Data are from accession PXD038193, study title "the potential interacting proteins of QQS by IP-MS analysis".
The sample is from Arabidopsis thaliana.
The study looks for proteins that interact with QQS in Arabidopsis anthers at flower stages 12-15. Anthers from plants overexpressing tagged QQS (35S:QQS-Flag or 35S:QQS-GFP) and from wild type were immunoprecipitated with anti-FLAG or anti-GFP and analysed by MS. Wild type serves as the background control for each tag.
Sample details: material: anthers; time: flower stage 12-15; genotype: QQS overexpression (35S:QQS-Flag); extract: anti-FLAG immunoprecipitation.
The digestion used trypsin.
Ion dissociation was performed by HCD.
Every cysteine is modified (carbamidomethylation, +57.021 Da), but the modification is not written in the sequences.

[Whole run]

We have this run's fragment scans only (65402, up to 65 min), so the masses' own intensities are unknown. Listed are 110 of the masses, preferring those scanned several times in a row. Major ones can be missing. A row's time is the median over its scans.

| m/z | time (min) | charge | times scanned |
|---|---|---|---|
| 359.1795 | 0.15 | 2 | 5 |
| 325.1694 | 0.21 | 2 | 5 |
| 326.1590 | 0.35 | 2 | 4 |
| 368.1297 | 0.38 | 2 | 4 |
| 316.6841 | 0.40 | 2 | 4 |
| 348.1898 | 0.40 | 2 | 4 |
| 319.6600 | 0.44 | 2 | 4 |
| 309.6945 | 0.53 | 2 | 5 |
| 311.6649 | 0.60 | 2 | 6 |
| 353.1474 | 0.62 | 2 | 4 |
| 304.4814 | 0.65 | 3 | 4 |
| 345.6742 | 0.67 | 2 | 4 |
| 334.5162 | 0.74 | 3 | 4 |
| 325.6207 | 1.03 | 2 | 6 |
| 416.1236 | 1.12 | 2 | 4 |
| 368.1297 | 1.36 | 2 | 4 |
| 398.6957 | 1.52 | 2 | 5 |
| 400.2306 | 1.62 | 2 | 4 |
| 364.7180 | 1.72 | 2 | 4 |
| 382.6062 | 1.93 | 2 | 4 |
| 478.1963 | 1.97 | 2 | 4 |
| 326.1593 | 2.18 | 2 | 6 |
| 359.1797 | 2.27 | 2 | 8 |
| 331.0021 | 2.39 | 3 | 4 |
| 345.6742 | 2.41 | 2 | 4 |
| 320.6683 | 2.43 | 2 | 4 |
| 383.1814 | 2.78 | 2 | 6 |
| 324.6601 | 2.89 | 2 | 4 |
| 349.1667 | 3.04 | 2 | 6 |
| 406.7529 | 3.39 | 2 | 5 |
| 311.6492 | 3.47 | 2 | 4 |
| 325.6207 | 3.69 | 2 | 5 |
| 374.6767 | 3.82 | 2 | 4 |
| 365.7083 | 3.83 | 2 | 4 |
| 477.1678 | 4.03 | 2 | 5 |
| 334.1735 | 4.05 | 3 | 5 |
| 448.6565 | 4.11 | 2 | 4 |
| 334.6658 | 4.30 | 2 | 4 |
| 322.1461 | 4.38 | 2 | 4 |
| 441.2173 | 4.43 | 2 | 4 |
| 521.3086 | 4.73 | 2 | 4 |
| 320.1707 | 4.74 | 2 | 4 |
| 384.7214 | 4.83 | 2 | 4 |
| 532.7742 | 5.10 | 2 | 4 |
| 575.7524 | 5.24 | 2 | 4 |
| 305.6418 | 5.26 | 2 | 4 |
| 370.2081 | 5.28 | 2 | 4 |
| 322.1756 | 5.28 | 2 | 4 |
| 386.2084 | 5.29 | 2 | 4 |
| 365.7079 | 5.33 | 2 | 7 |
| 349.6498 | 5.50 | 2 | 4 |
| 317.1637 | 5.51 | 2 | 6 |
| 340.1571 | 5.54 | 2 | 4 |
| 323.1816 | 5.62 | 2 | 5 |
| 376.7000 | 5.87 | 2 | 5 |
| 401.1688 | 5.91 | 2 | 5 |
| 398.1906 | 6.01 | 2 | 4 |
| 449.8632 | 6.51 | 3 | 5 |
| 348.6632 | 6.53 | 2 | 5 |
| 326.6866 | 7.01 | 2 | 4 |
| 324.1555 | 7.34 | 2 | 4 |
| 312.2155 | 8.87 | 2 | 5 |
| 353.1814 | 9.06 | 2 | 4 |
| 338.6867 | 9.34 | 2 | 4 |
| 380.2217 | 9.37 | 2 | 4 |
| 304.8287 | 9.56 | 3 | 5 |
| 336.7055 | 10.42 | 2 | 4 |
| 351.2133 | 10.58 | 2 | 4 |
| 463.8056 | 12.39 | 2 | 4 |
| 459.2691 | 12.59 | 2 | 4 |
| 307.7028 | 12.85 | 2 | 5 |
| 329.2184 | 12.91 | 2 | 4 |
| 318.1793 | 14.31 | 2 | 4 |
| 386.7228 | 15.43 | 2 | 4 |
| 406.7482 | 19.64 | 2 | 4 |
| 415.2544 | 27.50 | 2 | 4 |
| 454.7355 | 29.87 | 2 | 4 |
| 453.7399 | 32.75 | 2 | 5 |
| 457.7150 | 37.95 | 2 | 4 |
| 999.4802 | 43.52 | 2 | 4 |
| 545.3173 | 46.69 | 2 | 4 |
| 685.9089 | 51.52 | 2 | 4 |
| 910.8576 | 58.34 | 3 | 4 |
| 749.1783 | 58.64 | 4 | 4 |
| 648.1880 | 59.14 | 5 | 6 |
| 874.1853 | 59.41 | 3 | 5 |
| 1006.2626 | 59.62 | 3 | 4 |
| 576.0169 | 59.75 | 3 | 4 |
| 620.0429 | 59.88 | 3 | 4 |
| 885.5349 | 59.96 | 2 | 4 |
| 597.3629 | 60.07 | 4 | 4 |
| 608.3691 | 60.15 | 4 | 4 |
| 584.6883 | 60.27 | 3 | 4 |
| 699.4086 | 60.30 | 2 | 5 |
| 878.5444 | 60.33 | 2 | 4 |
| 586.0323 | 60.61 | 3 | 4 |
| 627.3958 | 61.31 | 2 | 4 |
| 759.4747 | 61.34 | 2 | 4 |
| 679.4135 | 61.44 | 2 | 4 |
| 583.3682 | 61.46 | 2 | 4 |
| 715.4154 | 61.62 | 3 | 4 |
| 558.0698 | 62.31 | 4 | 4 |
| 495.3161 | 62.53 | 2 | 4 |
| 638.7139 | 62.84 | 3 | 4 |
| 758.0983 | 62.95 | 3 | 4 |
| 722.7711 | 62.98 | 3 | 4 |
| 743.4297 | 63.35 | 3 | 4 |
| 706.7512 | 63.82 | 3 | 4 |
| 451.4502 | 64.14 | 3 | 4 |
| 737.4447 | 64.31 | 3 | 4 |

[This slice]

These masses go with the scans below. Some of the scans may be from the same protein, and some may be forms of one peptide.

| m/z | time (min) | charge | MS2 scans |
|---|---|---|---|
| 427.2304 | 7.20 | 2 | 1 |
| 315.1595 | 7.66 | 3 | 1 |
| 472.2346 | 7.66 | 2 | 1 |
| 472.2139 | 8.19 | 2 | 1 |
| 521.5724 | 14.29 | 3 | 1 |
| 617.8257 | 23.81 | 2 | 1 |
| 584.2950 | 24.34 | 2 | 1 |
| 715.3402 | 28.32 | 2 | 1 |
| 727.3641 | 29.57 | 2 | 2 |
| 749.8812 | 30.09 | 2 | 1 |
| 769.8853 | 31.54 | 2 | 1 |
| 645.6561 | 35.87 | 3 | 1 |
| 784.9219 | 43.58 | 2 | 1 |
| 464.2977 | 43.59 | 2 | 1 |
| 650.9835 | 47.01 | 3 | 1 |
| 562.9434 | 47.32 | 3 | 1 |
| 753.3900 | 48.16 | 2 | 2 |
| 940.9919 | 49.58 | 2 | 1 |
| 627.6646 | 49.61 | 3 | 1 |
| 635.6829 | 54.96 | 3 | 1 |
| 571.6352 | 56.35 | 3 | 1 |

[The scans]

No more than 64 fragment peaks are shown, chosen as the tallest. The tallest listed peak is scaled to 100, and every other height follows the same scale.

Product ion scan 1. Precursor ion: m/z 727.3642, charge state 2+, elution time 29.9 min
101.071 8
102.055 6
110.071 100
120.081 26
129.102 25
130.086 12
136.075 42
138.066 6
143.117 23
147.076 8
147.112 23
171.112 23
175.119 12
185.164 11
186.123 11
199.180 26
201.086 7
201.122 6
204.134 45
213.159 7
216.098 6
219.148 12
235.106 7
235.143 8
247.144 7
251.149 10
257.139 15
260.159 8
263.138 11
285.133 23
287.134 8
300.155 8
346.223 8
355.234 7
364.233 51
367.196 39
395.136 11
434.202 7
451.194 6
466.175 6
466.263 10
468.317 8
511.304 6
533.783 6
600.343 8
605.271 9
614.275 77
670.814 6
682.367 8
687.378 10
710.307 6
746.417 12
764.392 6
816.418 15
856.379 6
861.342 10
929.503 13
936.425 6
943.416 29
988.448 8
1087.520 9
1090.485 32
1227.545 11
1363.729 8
Fragment assignments:
147.112: y1
204.134: y2
367.196: y3
466.263: y4
856.379: y7
943.416: y8
1090.485: y9
1227.545: y10
614.275: y10²⁺
670.814: y11²⁺
364.233: b3
511.304: b4
988.448: b8
1087.520: b9
129.102: y1-H2O
130.086: y1-NH3
186.123: y2-H2O
605.271: y10-H2O²⁺
346.223: b3-H2O
199.180: a2
235.106: internal FS
235.143: internal VY-CO
251.149: internal IH
257.139: internal HF-CO
263.138: internal VY
285.133: internal HF
102.055: immonium E
110.071: immonium H
120.081: immonium F
136.075: immonium Y
Plausible peptides:
#1 LIHFSTCEVYGK (prob. 0.99)
Protein: UDP-D-apiose/UDP-D-xylose synthase 1 (AXS1, Q9ZUY6) (or a close relative)

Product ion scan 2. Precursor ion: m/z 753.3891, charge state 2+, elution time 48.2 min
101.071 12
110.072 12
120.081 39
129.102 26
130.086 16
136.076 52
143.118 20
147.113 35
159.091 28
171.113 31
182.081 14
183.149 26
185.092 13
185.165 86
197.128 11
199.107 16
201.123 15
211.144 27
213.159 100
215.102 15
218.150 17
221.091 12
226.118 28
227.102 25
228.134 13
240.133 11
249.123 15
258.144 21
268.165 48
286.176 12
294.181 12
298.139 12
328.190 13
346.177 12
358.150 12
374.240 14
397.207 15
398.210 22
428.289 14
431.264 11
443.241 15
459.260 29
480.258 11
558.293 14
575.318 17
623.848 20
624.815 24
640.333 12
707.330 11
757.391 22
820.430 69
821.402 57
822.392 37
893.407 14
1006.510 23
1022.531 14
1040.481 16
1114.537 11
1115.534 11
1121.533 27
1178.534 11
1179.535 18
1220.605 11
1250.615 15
Fragment assignments:
147.113: y1
374.240: y3
1022.531: y8
624.815: y10²⁺
171.113: b2
258.144: b3
129.102: y1-H2O
130.086: y1-NH3
240.133: b3-H2O
143.118: a2
101.071: immonium Q
136.076: immonium Y
159.091: immonium W
Plausible peptides:
#1 GLSPEAYDWIVQK (prob. 0.75)
#2 ATIVDWPGLGYSAR (prob. 0.10)
Protein: hypothetical protein (At3g05850, A0A384KT86), if the peptide is right

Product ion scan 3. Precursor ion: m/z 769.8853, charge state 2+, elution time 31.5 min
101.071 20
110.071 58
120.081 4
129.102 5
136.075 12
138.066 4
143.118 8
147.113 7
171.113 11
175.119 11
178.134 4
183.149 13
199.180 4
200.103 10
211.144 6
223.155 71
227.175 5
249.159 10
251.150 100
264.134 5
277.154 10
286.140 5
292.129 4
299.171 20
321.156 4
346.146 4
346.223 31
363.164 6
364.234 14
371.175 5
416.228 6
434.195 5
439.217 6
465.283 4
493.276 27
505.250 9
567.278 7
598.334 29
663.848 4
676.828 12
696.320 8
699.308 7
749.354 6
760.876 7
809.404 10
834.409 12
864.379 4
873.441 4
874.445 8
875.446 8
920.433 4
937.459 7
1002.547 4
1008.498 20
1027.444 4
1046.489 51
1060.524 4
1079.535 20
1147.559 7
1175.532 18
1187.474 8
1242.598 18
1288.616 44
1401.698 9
Fragment assignments:
175.119: y1
505.250: y4
834.409: y7
1046.489: y9
1175.532: y10
1288.616: y11
1401.698: y12
251.150: b2
364.234: b3
493.276: b4
346.223: b3-H2O
223.155: a2
465.283: a4
760.876: precursor-H2O²⁺
199.180: internal LL-CO
227.175: internal LL
110.071: immonium H
Plausible peptides:
#1 HLLEPDTVEWSGR (prob. 0.99)
Protein: UDP-D-apiose/UDP-D-xylose synthase 1 (AXS1, Q9ZUY6)

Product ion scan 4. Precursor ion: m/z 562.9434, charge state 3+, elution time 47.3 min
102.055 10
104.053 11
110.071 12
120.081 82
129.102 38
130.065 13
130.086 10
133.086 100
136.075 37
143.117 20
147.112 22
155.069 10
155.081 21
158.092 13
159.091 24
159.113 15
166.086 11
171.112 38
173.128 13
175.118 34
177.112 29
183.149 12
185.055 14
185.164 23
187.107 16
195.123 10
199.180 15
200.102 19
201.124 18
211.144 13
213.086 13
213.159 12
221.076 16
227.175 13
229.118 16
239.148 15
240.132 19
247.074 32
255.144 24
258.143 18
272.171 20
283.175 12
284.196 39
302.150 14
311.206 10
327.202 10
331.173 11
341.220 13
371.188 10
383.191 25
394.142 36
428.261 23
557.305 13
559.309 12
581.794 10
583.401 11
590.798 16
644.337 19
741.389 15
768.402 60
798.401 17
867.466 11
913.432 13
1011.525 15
Fragment assignments:
175.118: y1
272.171: y2
428.261: y4
557.305: y5
644.337: y6
741.389: y7
798.401: y8
913.432: y9
590.798: y12²⁺
247.074: b2
394.142: b3
158.092: y1-NH3
255.144: y2-NH3
581.794: y12-H2O²⁺
383.191: internal PGID
102.055: immonium E
104.053: immonium M
120.081: immonium F
Plausible peptides:
#1 MDFIPGIDGPSEGVPR (prob. 0.99)
Protein: UDP-D-apiose/UDP-D-xylose synthase 1 (AXS1, Q9ZUY6) (or a close relative)

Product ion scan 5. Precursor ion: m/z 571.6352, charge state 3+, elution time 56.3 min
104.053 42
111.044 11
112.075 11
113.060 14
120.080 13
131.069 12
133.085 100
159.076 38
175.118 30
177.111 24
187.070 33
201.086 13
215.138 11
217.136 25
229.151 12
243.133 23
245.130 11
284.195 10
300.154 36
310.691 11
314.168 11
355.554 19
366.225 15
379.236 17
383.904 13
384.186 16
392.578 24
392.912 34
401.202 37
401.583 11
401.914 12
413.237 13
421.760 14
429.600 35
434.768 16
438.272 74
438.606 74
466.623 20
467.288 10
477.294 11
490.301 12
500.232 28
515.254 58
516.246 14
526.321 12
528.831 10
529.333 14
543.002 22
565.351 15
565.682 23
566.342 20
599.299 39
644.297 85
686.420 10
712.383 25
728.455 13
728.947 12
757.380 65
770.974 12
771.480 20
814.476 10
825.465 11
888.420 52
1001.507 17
Fragment assignments:
175.118: y1
515.254: y4
644.297: y5
757.380: y6
888.420: y7
1001.507: y8
187.070: b2
300.154: b3
500.232: b5
599.299: b6
712.383: b7
825.465: b8
384.186: y3-NH3
159.076: a2
284.195: internal AVL
314.168: internal AIE
413.237: internal IEAV
104.053: immonium M
Plausible peptides:
#1 DAIEAVLLMIENPER (prob. 0.99)
Protein: UDP-D-apiose/UDP-D-xylose synthase 1 (AXS1, Q9ZUY6) (or a close relative)

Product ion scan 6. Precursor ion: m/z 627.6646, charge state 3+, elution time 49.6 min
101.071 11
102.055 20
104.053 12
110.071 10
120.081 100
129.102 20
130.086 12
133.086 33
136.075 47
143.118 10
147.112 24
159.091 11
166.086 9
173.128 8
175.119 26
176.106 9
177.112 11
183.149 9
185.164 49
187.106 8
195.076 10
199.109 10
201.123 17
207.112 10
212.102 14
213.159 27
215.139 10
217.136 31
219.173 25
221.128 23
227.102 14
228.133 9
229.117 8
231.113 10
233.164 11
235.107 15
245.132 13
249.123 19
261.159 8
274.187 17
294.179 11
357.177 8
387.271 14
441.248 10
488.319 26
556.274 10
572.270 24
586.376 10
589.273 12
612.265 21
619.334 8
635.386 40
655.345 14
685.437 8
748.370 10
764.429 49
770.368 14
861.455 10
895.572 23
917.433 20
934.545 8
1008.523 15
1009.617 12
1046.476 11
Fragment assignments:
175.119: y1
274.187: y2
387.271: y3
488.319: y4
635.386: y5
764.429: y6
213.159: b2
185.164: a2
102.055: immonium E
120.081: immonium F
136.075: immonium Y
Plausible peptides:
#1 LVYAEGAENGLEFTIVR (prob. 0.99)
Protein: UDP-D-apiose/UDP-D-xylose synthase 1 (AXS1, Q9ZUY6) (or a close relative)

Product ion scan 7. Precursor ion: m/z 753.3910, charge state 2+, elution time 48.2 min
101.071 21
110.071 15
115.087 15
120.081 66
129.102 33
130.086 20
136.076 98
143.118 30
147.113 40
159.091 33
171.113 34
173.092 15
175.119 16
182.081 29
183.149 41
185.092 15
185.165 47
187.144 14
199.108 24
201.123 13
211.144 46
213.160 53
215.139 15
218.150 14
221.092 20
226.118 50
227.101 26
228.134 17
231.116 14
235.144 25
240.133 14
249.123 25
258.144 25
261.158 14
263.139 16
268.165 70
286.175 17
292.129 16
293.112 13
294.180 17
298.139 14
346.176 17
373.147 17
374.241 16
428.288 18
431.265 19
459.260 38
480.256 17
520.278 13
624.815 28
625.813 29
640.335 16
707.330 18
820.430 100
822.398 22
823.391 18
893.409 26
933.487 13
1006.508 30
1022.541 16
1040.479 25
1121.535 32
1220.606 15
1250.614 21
Fragment assignments:
175.119: y1
820.430: y8
1006.508: y9
1121.535: y10
1220.606: y11
173.092: b2
286.175: b3
268.165: b3-H2O
228.134: internal GLG
136.076: immonium Y
159.091: immonium W
Plausible peptides:
#1 ATIVDWPGLGYSAR (prob. 0.90)

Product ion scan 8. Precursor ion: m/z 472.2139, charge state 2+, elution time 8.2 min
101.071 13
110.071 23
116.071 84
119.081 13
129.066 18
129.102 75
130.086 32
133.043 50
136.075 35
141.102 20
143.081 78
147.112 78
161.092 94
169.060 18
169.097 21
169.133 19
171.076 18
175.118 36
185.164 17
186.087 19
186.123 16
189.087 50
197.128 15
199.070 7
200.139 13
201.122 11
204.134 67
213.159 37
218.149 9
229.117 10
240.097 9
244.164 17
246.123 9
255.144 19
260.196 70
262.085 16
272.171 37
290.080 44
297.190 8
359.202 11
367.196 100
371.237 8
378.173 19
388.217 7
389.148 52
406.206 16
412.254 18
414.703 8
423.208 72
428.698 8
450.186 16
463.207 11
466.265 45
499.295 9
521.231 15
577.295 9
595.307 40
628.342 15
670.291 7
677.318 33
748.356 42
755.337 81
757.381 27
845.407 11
Relative to scan 1, the neutral mass is about 510.30 Da lighter. Shared peaks include that scan's y1, y2, y3 and y4.
Fragment assignments:
147.112: y1
204.134: y2
367.196: y3
466.265: y4
595.307: y5
755.337: y6
378.173: y6²⁺
428.698: y7²⁺
189.087: b2
129.102: y1-H2O
130.086: y1-NH3
186.123: y2-H2O
577.295: y5-H2O
171.076: b2-H2O
161.092: a2
463.207: precursor-H2O²⁺
389.148: internal CEV
133.043: immonium C(cam)
136.075: immonium Y
Plausible peptides:
#1 STCEVYGK (prob. 0.99)
Protein: UDP-D-apiose/UDP-D-xylose synthase 1 (AXS1, Q9ZUY6) (or a close relative)

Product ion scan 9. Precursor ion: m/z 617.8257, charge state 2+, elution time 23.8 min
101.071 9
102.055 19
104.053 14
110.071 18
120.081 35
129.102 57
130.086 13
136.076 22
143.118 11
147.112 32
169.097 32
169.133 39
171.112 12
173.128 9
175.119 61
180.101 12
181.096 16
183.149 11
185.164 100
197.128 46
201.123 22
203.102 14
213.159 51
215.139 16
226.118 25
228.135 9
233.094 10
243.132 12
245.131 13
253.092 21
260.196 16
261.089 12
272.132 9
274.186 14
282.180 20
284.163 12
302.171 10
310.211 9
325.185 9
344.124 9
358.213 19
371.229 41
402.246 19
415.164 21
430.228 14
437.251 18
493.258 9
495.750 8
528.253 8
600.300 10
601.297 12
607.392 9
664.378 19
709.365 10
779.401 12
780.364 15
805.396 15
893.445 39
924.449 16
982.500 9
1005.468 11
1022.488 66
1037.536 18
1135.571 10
Fragment assignments:
175.119: y1
274.186: y2
437.251: y3
664.378: y5
779.401: y6
893.445: y7
1022.488: y8
1135.571: y9
213.159: b2
1005.468: y8-NH3
185.164: a2
102.055: immonium E
136.076: immonium Y
Plausible peptides:
#1 VLENDNLYVR (prob. 0.99)
Protein: Heat shock protein HSP20/alpha crystallin family (MNJ7.18, Q9FGJ8)

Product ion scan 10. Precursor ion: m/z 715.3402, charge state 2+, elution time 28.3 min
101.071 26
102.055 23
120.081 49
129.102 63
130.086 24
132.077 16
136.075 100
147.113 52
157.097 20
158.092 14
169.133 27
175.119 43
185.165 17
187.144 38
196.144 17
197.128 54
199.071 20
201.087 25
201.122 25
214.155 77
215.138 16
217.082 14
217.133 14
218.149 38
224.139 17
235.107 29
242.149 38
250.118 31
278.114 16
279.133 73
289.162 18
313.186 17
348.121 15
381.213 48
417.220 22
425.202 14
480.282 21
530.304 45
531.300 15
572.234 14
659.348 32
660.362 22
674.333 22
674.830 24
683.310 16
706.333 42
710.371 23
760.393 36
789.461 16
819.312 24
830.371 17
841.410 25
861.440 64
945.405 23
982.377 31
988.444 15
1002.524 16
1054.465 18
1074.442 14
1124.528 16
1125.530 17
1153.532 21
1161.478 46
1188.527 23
Fragment assignments:
147.113: y1
218.149: y2
381.213: y3
480.282: y4
710.371: y6
841.410: y7
988.444: y8
1188.527: y10
242.149: b2
313.186: b3
129.102: y1-H2O
130.086: y1-NH3
201.122: y2-NH3
1124.528: y10-CH4SO
224.139: b2-H2O
425.202: b4-NH3
572.234: b5-NH3
101.071: a1
214.155: a2
706.333: precursor-H2O²⁺
348.121: internal AEM[Oxidation]
102.055: immonium E
136.075: immonium Y
1125.530: y10-CH4SO isotope
Plausible peptides:
#1 QLAEM[Oxidation]MTEVYAK (prob. 0.99)
Protein: UDP-D-apiose/UDP-D-xylose synthase 1 (AXS1, Q9ZUY6) (or a close relative)

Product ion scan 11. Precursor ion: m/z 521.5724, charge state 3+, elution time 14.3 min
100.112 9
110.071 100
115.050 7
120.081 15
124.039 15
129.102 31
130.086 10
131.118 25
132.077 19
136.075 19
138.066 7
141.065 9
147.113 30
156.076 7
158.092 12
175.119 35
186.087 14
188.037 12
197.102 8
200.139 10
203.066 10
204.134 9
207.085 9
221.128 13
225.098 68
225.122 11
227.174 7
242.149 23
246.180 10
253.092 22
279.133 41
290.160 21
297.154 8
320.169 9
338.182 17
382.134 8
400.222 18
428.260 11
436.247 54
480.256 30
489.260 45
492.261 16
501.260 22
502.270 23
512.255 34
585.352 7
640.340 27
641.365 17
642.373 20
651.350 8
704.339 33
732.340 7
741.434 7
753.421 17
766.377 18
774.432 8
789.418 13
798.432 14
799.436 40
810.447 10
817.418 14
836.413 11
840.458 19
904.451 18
Fragment assignments:
175.119: y1
732.340: y6
158.092: y1-NH3
110.071: immonium H
120.081: immonium F
Plausible peptides:
#1 VNGAVETCGESFHR (prob. 0.35)
Protein: Polygalacturonate 4-alpha-galacturonosyltransferase (GAUT1, Q9LE59) (or a close relative), if the peptide is right

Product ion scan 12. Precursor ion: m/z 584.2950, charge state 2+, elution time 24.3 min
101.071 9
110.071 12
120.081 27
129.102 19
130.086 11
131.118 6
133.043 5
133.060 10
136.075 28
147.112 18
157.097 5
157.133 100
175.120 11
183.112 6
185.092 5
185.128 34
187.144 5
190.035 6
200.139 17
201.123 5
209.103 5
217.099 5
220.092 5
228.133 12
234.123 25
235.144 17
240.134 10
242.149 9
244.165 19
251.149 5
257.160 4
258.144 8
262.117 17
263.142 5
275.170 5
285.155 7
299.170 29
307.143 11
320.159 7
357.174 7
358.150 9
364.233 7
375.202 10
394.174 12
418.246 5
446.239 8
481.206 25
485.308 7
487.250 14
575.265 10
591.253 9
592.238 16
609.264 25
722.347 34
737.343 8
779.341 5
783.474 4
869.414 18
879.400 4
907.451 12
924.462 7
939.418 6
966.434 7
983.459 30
Fragment assignments:
147.112: y1
307.143: y2
394.174: y3
481.206: y4
609.264: y5
722.347: y6
869.414: y7
983.459: y8
185.128: b2
299.170: b3
446.239: b4
129.102: y1-H2O
130.086: y1-NH3
591.253: y5-H2O
592.238: y5-NH3
966.434: y8-NH3
157.133: a2
418.246: a4
200.139: internal LN-CO
228.133: internal LN
234.123: internal NF-CO
242.149: internal IQ
262.117: internal NF
375.202: internal LNF
101.071: immonium Q
120.081: immonium F
133.043: immonium C(cam)
Plausible peptides:
#1 ALNFIQSSCK (prob. 0.50)
#2 AINFIQSSCK (prob. 0.50)
Protein: At5g62340 (MMI9.17, Q9LVA5)

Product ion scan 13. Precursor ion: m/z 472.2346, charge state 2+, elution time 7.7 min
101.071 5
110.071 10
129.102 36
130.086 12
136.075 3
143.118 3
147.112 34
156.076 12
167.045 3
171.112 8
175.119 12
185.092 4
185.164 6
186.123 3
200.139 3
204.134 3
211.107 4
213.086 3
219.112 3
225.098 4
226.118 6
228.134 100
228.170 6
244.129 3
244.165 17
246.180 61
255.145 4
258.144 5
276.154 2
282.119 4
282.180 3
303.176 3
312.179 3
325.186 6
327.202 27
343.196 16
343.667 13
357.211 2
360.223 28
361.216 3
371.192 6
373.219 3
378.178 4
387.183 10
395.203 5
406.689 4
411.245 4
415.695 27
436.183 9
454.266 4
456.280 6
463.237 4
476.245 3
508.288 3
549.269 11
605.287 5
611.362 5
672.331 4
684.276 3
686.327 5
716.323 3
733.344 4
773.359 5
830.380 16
Fragment assignments:
147.112: y1
276.154: y2
436.183: y3
549.269: y4
686.327: y5
343.667: y5²⁺
773.359: y6
387.183: y6²⁺
830.380: y7
415.695: y7²⁺
171.112: b2
258.144: b3
395.203: b4
508.288: b5
129.102: y1-H2O
130.086: y1-NH3
378.178: y6-H2O²⁺
406.689: y7-H2O²⁺
143.118: a2
282.119: internal GSH
110.071: immonium H
Plausible peptides:
#1 IGSHLCEK (prob. 0.99)
Protein: UDP-D-apiose/UDP-D-xylose synthase 1 (AXS1, Q9ZUY6) (or a close relative)

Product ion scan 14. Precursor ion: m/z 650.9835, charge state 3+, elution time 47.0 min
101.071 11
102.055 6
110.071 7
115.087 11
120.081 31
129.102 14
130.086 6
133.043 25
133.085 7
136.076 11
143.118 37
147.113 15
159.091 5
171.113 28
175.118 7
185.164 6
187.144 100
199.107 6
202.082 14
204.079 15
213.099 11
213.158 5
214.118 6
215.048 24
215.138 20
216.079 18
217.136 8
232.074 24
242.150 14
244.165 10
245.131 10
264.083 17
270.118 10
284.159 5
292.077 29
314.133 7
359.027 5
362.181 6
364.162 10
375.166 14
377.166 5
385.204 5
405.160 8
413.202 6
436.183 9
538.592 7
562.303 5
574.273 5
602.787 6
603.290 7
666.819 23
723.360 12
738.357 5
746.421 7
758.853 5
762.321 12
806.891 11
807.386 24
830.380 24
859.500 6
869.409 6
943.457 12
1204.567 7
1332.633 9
Compared with scan 13, this peptide measures about 1007.47 Da heavier. Shared peaks include scan 13's y1, y3 and y7.
Fragment assignments:
147.113: y1
436.183: y3
830.380: y7
943.457: y8
574.273: y10²⁺
1204.567: y11
602.787: y11²⁺
1332.633: y13
666.819: y13²⁺
723.360: y14²⁺
215.138: b2
375.166: b3
129.102: y1-H2O
130.086: y1-NH3
187.144: a2
242.150: internal IGA
405.160: internal ICM
102.055: immonium E
110.071: immonium H
120.081: immonium F
133.043: immonium C(cam)
603.290: y11²⁺ isotope
Plausible peptides:
#1 TICMIGAGGFIGSHLCEK (prob. 0.90)
Protein: UDP-D-apiose/UDP-D-xylose synthase 1 (AXS1, Q9ZUY6) (or a close relative)

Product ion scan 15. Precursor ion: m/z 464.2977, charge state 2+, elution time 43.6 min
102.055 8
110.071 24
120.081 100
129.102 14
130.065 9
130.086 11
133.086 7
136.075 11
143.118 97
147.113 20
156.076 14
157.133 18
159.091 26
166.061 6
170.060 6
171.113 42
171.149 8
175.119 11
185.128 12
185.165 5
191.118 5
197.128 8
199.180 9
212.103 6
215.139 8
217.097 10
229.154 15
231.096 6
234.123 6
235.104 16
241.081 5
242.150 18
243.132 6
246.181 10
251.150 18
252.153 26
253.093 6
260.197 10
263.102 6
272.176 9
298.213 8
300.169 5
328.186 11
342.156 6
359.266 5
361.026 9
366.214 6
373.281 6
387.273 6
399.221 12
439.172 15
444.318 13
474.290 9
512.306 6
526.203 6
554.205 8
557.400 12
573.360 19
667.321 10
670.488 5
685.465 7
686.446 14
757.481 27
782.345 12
Fragment assignments:
147.113: y1
246.181: y2
359.266: y3
474.290: y4
573.360: y5
686.446: y6
757.481: y7
171.113: b2
242.150: b3
129.102: y1-H2O
130.086: y1-NH3
229.154: y2-NH3
143.118: a2
298.213: internal LAI
328.186: internal IVD
399.221: internal AIVD
Plausible peptides:
#1 GLAIVDIVK (prob. 0.99)
Protein: Replication factor C subunit 5 (RFC5, Q9CAQ8)

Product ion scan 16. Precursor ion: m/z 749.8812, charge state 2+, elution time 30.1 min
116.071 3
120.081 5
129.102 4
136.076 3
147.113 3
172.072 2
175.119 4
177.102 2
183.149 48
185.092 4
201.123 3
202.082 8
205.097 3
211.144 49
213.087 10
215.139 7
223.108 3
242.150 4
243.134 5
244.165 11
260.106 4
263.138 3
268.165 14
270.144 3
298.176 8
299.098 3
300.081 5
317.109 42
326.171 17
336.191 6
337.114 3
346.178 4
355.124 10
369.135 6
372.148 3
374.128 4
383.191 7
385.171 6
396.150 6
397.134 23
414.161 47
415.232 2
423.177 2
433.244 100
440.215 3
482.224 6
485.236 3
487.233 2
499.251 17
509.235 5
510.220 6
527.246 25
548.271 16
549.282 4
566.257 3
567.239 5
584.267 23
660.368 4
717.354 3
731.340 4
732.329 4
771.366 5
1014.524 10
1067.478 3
Fragment assignments:
147.113: y1
244.165: y2
717.354: y6
1014.524: y9
243.134: b2
485.236: b5
129.102: y1-H2O
499.251: y9-NH3²⁺
215.139: a2
Plausible peptides:
#1 LEGNAPTVTWADPK (prob. 0.90)
Protein: Heterogeneous nuclear ribonucleoprotein Q (LIF2, Q9ASP6)

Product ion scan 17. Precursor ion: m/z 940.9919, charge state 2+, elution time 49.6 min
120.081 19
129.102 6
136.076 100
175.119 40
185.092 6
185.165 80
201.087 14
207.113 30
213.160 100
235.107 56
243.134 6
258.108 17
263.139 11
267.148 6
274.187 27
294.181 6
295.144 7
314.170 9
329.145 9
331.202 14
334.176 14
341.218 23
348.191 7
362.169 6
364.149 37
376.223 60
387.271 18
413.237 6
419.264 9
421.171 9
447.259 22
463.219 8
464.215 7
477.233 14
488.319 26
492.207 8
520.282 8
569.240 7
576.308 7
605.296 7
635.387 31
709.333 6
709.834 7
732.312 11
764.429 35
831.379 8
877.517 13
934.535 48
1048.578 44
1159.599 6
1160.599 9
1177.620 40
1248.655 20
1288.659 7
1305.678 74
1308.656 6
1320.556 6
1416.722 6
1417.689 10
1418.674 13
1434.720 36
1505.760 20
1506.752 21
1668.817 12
The same neutral mass as scan 6, in a different charge state and at about the same time. Shared peaks include that scan's b2, y1, y2, y3, y4, y5 and y6.
Fragment assignments:
175.119: y1
274.187: y2
387.271: y3
488.319: y4
635.387: y5
764.429: y6
877.517: y7
934.535: y8
1048.578: y9
1177.620: y10
1248.655: y11
1305.678: y12
1434.720: y13
1505.760: y14
1668.817: y15
213.160: b2
376.223: b3
447.259: b4
576.308: b5
1159.599: y10-H2O
1160.599: y10-NH3
1288.659: y12-NH3
1416.722: y13-H2O
1417.689: y13-NH3
185.165: a2
419.264: a4
201.087: internal AE
207.113: internal YA-CO
235.107: internal YA
243.134: internal LE
258.108: internal AEG
263.139: internal VY
329.145: internal AEGA
334.176: internal VYA
364.149: internal YAE
421.171: internal YAEG
463.219: internal VYAE
120.081: immonium F
136.076: immonium Y
1506.752: y14 isotope
Plausible peptides:
#1 LVYAEGAENGLEFTIVR (prob. 0.99)
Protein: UDP-D-apiose/UDP-D-xylose synthase 1 (AXS1, Q9ZUY6) (or a close relative)

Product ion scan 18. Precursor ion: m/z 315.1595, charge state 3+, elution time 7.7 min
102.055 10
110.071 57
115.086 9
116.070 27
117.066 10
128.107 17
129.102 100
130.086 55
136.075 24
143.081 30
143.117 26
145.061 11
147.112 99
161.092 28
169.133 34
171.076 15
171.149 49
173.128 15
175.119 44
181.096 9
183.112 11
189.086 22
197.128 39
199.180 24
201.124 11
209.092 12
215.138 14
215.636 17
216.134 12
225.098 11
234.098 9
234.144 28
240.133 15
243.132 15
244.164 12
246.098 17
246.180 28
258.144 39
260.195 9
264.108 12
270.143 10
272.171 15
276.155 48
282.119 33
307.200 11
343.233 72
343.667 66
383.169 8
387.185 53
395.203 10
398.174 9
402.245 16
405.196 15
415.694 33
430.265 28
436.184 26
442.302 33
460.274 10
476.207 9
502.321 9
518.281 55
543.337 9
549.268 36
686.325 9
Same neutral mass as scan 13, at another charge and at about the same time. The peaks in common include that scan's y1, y2, y3, y4, y5, y5²⁺, y6²⁺ and y7²⁺.
Fragment assignments:
147.112: y1
276.155: y2
436.184: y3
549.268: y4
686.325: y5
343.667: y5²⁺
387.185: y6²⁺
415.694: y7²⁺
258.144: b3
395.203: b4
129.102: y1-H2O
130.086: y1-NH3
240.133: b3-H2O
143.117: a2
264.108: internal GSH-H2O
282.119: internal GSH
102.055: immonium E
110.071: immonium H
Plausible peptides:
#1 IGSHLCEK (prob. 0.99)
Protein: UDP-D-apiose/UDP-D-xylose synthase 1 (AXS1, Q9ZUY6) (or a close relative)

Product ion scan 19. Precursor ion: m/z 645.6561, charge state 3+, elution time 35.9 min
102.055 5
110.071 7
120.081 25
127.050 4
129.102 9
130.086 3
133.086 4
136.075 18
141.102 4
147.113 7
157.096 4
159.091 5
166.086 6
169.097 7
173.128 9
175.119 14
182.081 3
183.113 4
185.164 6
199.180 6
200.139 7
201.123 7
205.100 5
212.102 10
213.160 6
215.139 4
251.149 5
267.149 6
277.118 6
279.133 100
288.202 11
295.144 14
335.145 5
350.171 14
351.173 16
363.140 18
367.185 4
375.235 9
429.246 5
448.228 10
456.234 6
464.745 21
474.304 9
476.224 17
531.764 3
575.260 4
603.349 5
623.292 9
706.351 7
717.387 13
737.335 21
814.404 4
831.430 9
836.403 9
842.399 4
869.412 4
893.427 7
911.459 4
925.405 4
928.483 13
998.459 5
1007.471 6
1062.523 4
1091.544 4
Fragment assignments:
175.119: y1
375.235: y3
474.304: y4
603.349: y5
717.387: y6
831.430: y7
928.483: y8
464.745: y8²⁺
363.140: b4
476.224: b5
623.292: b6
737.335: b7
836.403: b8
893.427: b9
1007.471: b10
814.404: y7-NH3
911.459: y8-NH3
456.234: y8-NH3²⁺
335.145: a4
448.228: a5
102.055: immonium E
110.071: immonium H
120.081: immonium F
Plausible peptides:
#1 AN[Ammonia-loss]GHIFNVGNPNNEVTVR (prob. 0.70)
Protein: UDP-D-apiose/UDP-D-xylose synthase 1 (AXS1, Q9ZUY6) (or a close relative), if the peptide is right

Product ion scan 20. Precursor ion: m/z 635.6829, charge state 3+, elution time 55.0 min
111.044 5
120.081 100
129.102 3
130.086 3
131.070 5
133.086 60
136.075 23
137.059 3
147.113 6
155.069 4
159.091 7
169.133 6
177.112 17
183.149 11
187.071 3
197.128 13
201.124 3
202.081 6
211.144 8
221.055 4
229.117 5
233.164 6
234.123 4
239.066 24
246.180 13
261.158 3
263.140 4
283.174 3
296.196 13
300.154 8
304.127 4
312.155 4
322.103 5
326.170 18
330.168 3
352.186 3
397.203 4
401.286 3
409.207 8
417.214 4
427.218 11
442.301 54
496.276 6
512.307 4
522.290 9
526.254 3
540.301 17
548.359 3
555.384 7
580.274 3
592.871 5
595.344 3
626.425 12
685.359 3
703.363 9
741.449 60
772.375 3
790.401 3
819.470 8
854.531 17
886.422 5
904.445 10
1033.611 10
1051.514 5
Fragment assignments:
147.113: y1
246.180: y2
442.301: y4
555.384: y5
626.425: y6
741.449: y7
854.531: y8
211.144: b2
326.170: b3
427.218: b4
540.301: b5
703.363: b6
790.401: b7
904.445: b8
1051.514: b9
129.102: y1-H2O
130.086: y1-NH3
409.207: b4-H2O
522.290: b5-H2O
685.359: b6-H2O
886.422: b8-H2O
183.149: a2
512.307: a5
169.133: internal PV-CO
187.071: internal DA
197.128: internal PV
201.124: internal LD-CO
202.081: internal SN
229.117: internal LD
233.164: internal FI-CO
261.158: internal FI
296.196: internal PVV
300.154: internal IDA
120.081: immonium F
136.075: immonium Y
Plausible peptides:
#1 PLDTIYSNFIDALPVVK (prob. 0.99)
Protein: UDP-D-apiose/UDP-D-xylose synthase 1 (AXS1, Q9ZUY6) (or a close relative)

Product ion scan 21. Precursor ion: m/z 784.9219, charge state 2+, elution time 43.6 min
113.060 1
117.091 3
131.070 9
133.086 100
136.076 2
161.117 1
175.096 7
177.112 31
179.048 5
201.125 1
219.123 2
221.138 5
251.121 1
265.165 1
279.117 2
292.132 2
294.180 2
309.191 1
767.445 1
Fragment assignments:
179.048: y1
292.132: y2
Plausible peptides:
#1 VDLDGKPIQPLTIC (prob. 0.60)
Protein: UDP-D-apiose/UDP-D-xylose synthase 1 (AXS1, Q9ZUY6), if the peptide is right

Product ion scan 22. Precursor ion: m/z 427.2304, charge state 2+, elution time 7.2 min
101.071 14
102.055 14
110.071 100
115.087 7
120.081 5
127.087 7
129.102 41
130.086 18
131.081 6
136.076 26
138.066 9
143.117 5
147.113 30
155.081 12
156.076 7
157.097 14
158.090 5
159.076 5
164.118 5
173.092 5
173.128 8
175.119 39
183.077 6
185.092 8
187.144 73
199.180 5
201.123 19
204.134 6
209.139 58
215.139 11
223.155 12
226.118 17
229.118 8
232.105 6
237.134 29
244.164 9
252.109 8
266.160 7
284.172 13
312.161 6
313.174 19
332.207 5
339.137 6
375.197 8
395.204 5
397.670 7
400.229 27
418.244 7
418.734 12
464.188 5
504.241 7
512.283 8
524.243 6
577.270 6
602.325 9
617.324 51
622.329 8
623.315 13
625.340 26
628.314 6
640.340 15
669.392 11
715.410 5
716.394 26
Fragment assignments:
175.119: y1
375.197: y3
504.241: y4
617.324: y5
716.394: y6
237.134: b2
158.090: y1-NH3
332.207: b3-H2O
209.139: a2
102.055: immonium E
110.071: immonium H
Plausible peptides:
#1 HVIEAER (prob. 0.98)
Protein: Replication factor C subunit 5 (RFC5, Q9CAQ8)

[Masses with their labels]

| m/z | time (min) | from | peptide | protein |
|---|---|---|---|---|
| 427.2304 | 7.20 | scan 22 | HVIEAER | RFC5 |
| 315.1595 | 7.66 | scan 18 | IGSHLCEK | AXS1 (or a close relative) |
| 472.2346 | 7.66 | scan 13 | IGSHLCEK | AXS1 (or a close relative) |
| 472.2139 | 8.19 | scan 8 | STCEVYGK | AXS1 (or a close relative) |
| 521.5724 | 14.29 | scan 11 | VNGAVETCGESFHR (only a guess) | GAUT1 (or a close relative), if the peptide is right |
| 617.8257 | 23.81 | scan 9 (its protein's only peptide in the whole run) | VLENDNLYVR | MNJ7.18 (rests on one peptide) |
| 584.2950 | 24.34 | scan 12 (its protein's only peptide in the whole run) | ALNFIQSSCK (I or L uncertain) | MMI9.17 (rests on one peptide) |
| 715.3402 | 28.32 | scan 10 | QLAEM[Oxidation]MTEVYAK | AXS1 (or a close relative) |
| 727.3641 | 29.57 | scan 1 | LIHFSTCEVYGK | AXS1 (or a close relative) |
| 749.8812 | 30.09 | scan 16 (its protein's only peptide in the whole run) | LEGNAPTVTWADPK | LIF2 (rests on one peptide) |
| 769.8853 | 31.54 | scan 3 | HLLEPDTVEWSGR | AXS1 |
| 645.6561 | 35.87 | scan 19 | AN[Ammonia-loss]GHIFNVGNPNNEVTVR (uncertain) | AXS1 (or a close relative), if the peptide is right |
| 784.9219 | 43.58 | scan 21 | VDLDGKPIQPLTIC (uncertain) | AXS1, if the peptide is right |
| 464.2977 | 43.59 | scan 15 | GLAIVDIVK | RFC5 |
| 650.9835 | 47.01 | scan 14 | TICMIGAGGFIGSHLCEK | AXS1 (or a close relative) |
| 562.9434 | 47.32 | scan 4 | MDFIPGIDGPSEGVPR | AXS1 (or a close relative) |
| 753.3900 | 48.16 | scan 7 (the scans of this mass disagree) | ATIVDWPGLGYSAR | - |
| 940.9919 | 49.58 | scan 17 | LVYAEGAENGLEFTIVR | AXS1 (or a close relative) |
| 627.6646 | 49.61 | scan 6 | LVYAEGAENGLEFTIVR | AXS1 (or a close relative) |
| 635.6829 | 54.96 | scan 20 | PLDTIYSNFIDALPVVK | AXS1 (or a close relative) |
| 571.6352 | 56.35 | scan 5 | DAIEAVLLMIENPER | AXS1 (or a close relative) |

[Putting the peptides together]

- Scans 1, 3, 4, 5, 6, 8, 10, 13, 14, 17, 18 and 20: 10 peptides of UDP-D-apiose/UDP-D-xylose synthase 1 (AXS1, Q9ZUY6). These scans cover residues 19-36, 57-69, 109-125, 134-145, 195-211, 220-235, 267-281 and 300-311 of its 389 residues. 9 of the peptides could also come from a close relative. Scans 19 and 21 may belong here too.
- Scans 15 and 22: 2 peptides of Replication factor C subunit 5 (RFC5, Q9CAQ8). These scans cover residues 208-214 and 302-310 of its 369 residues.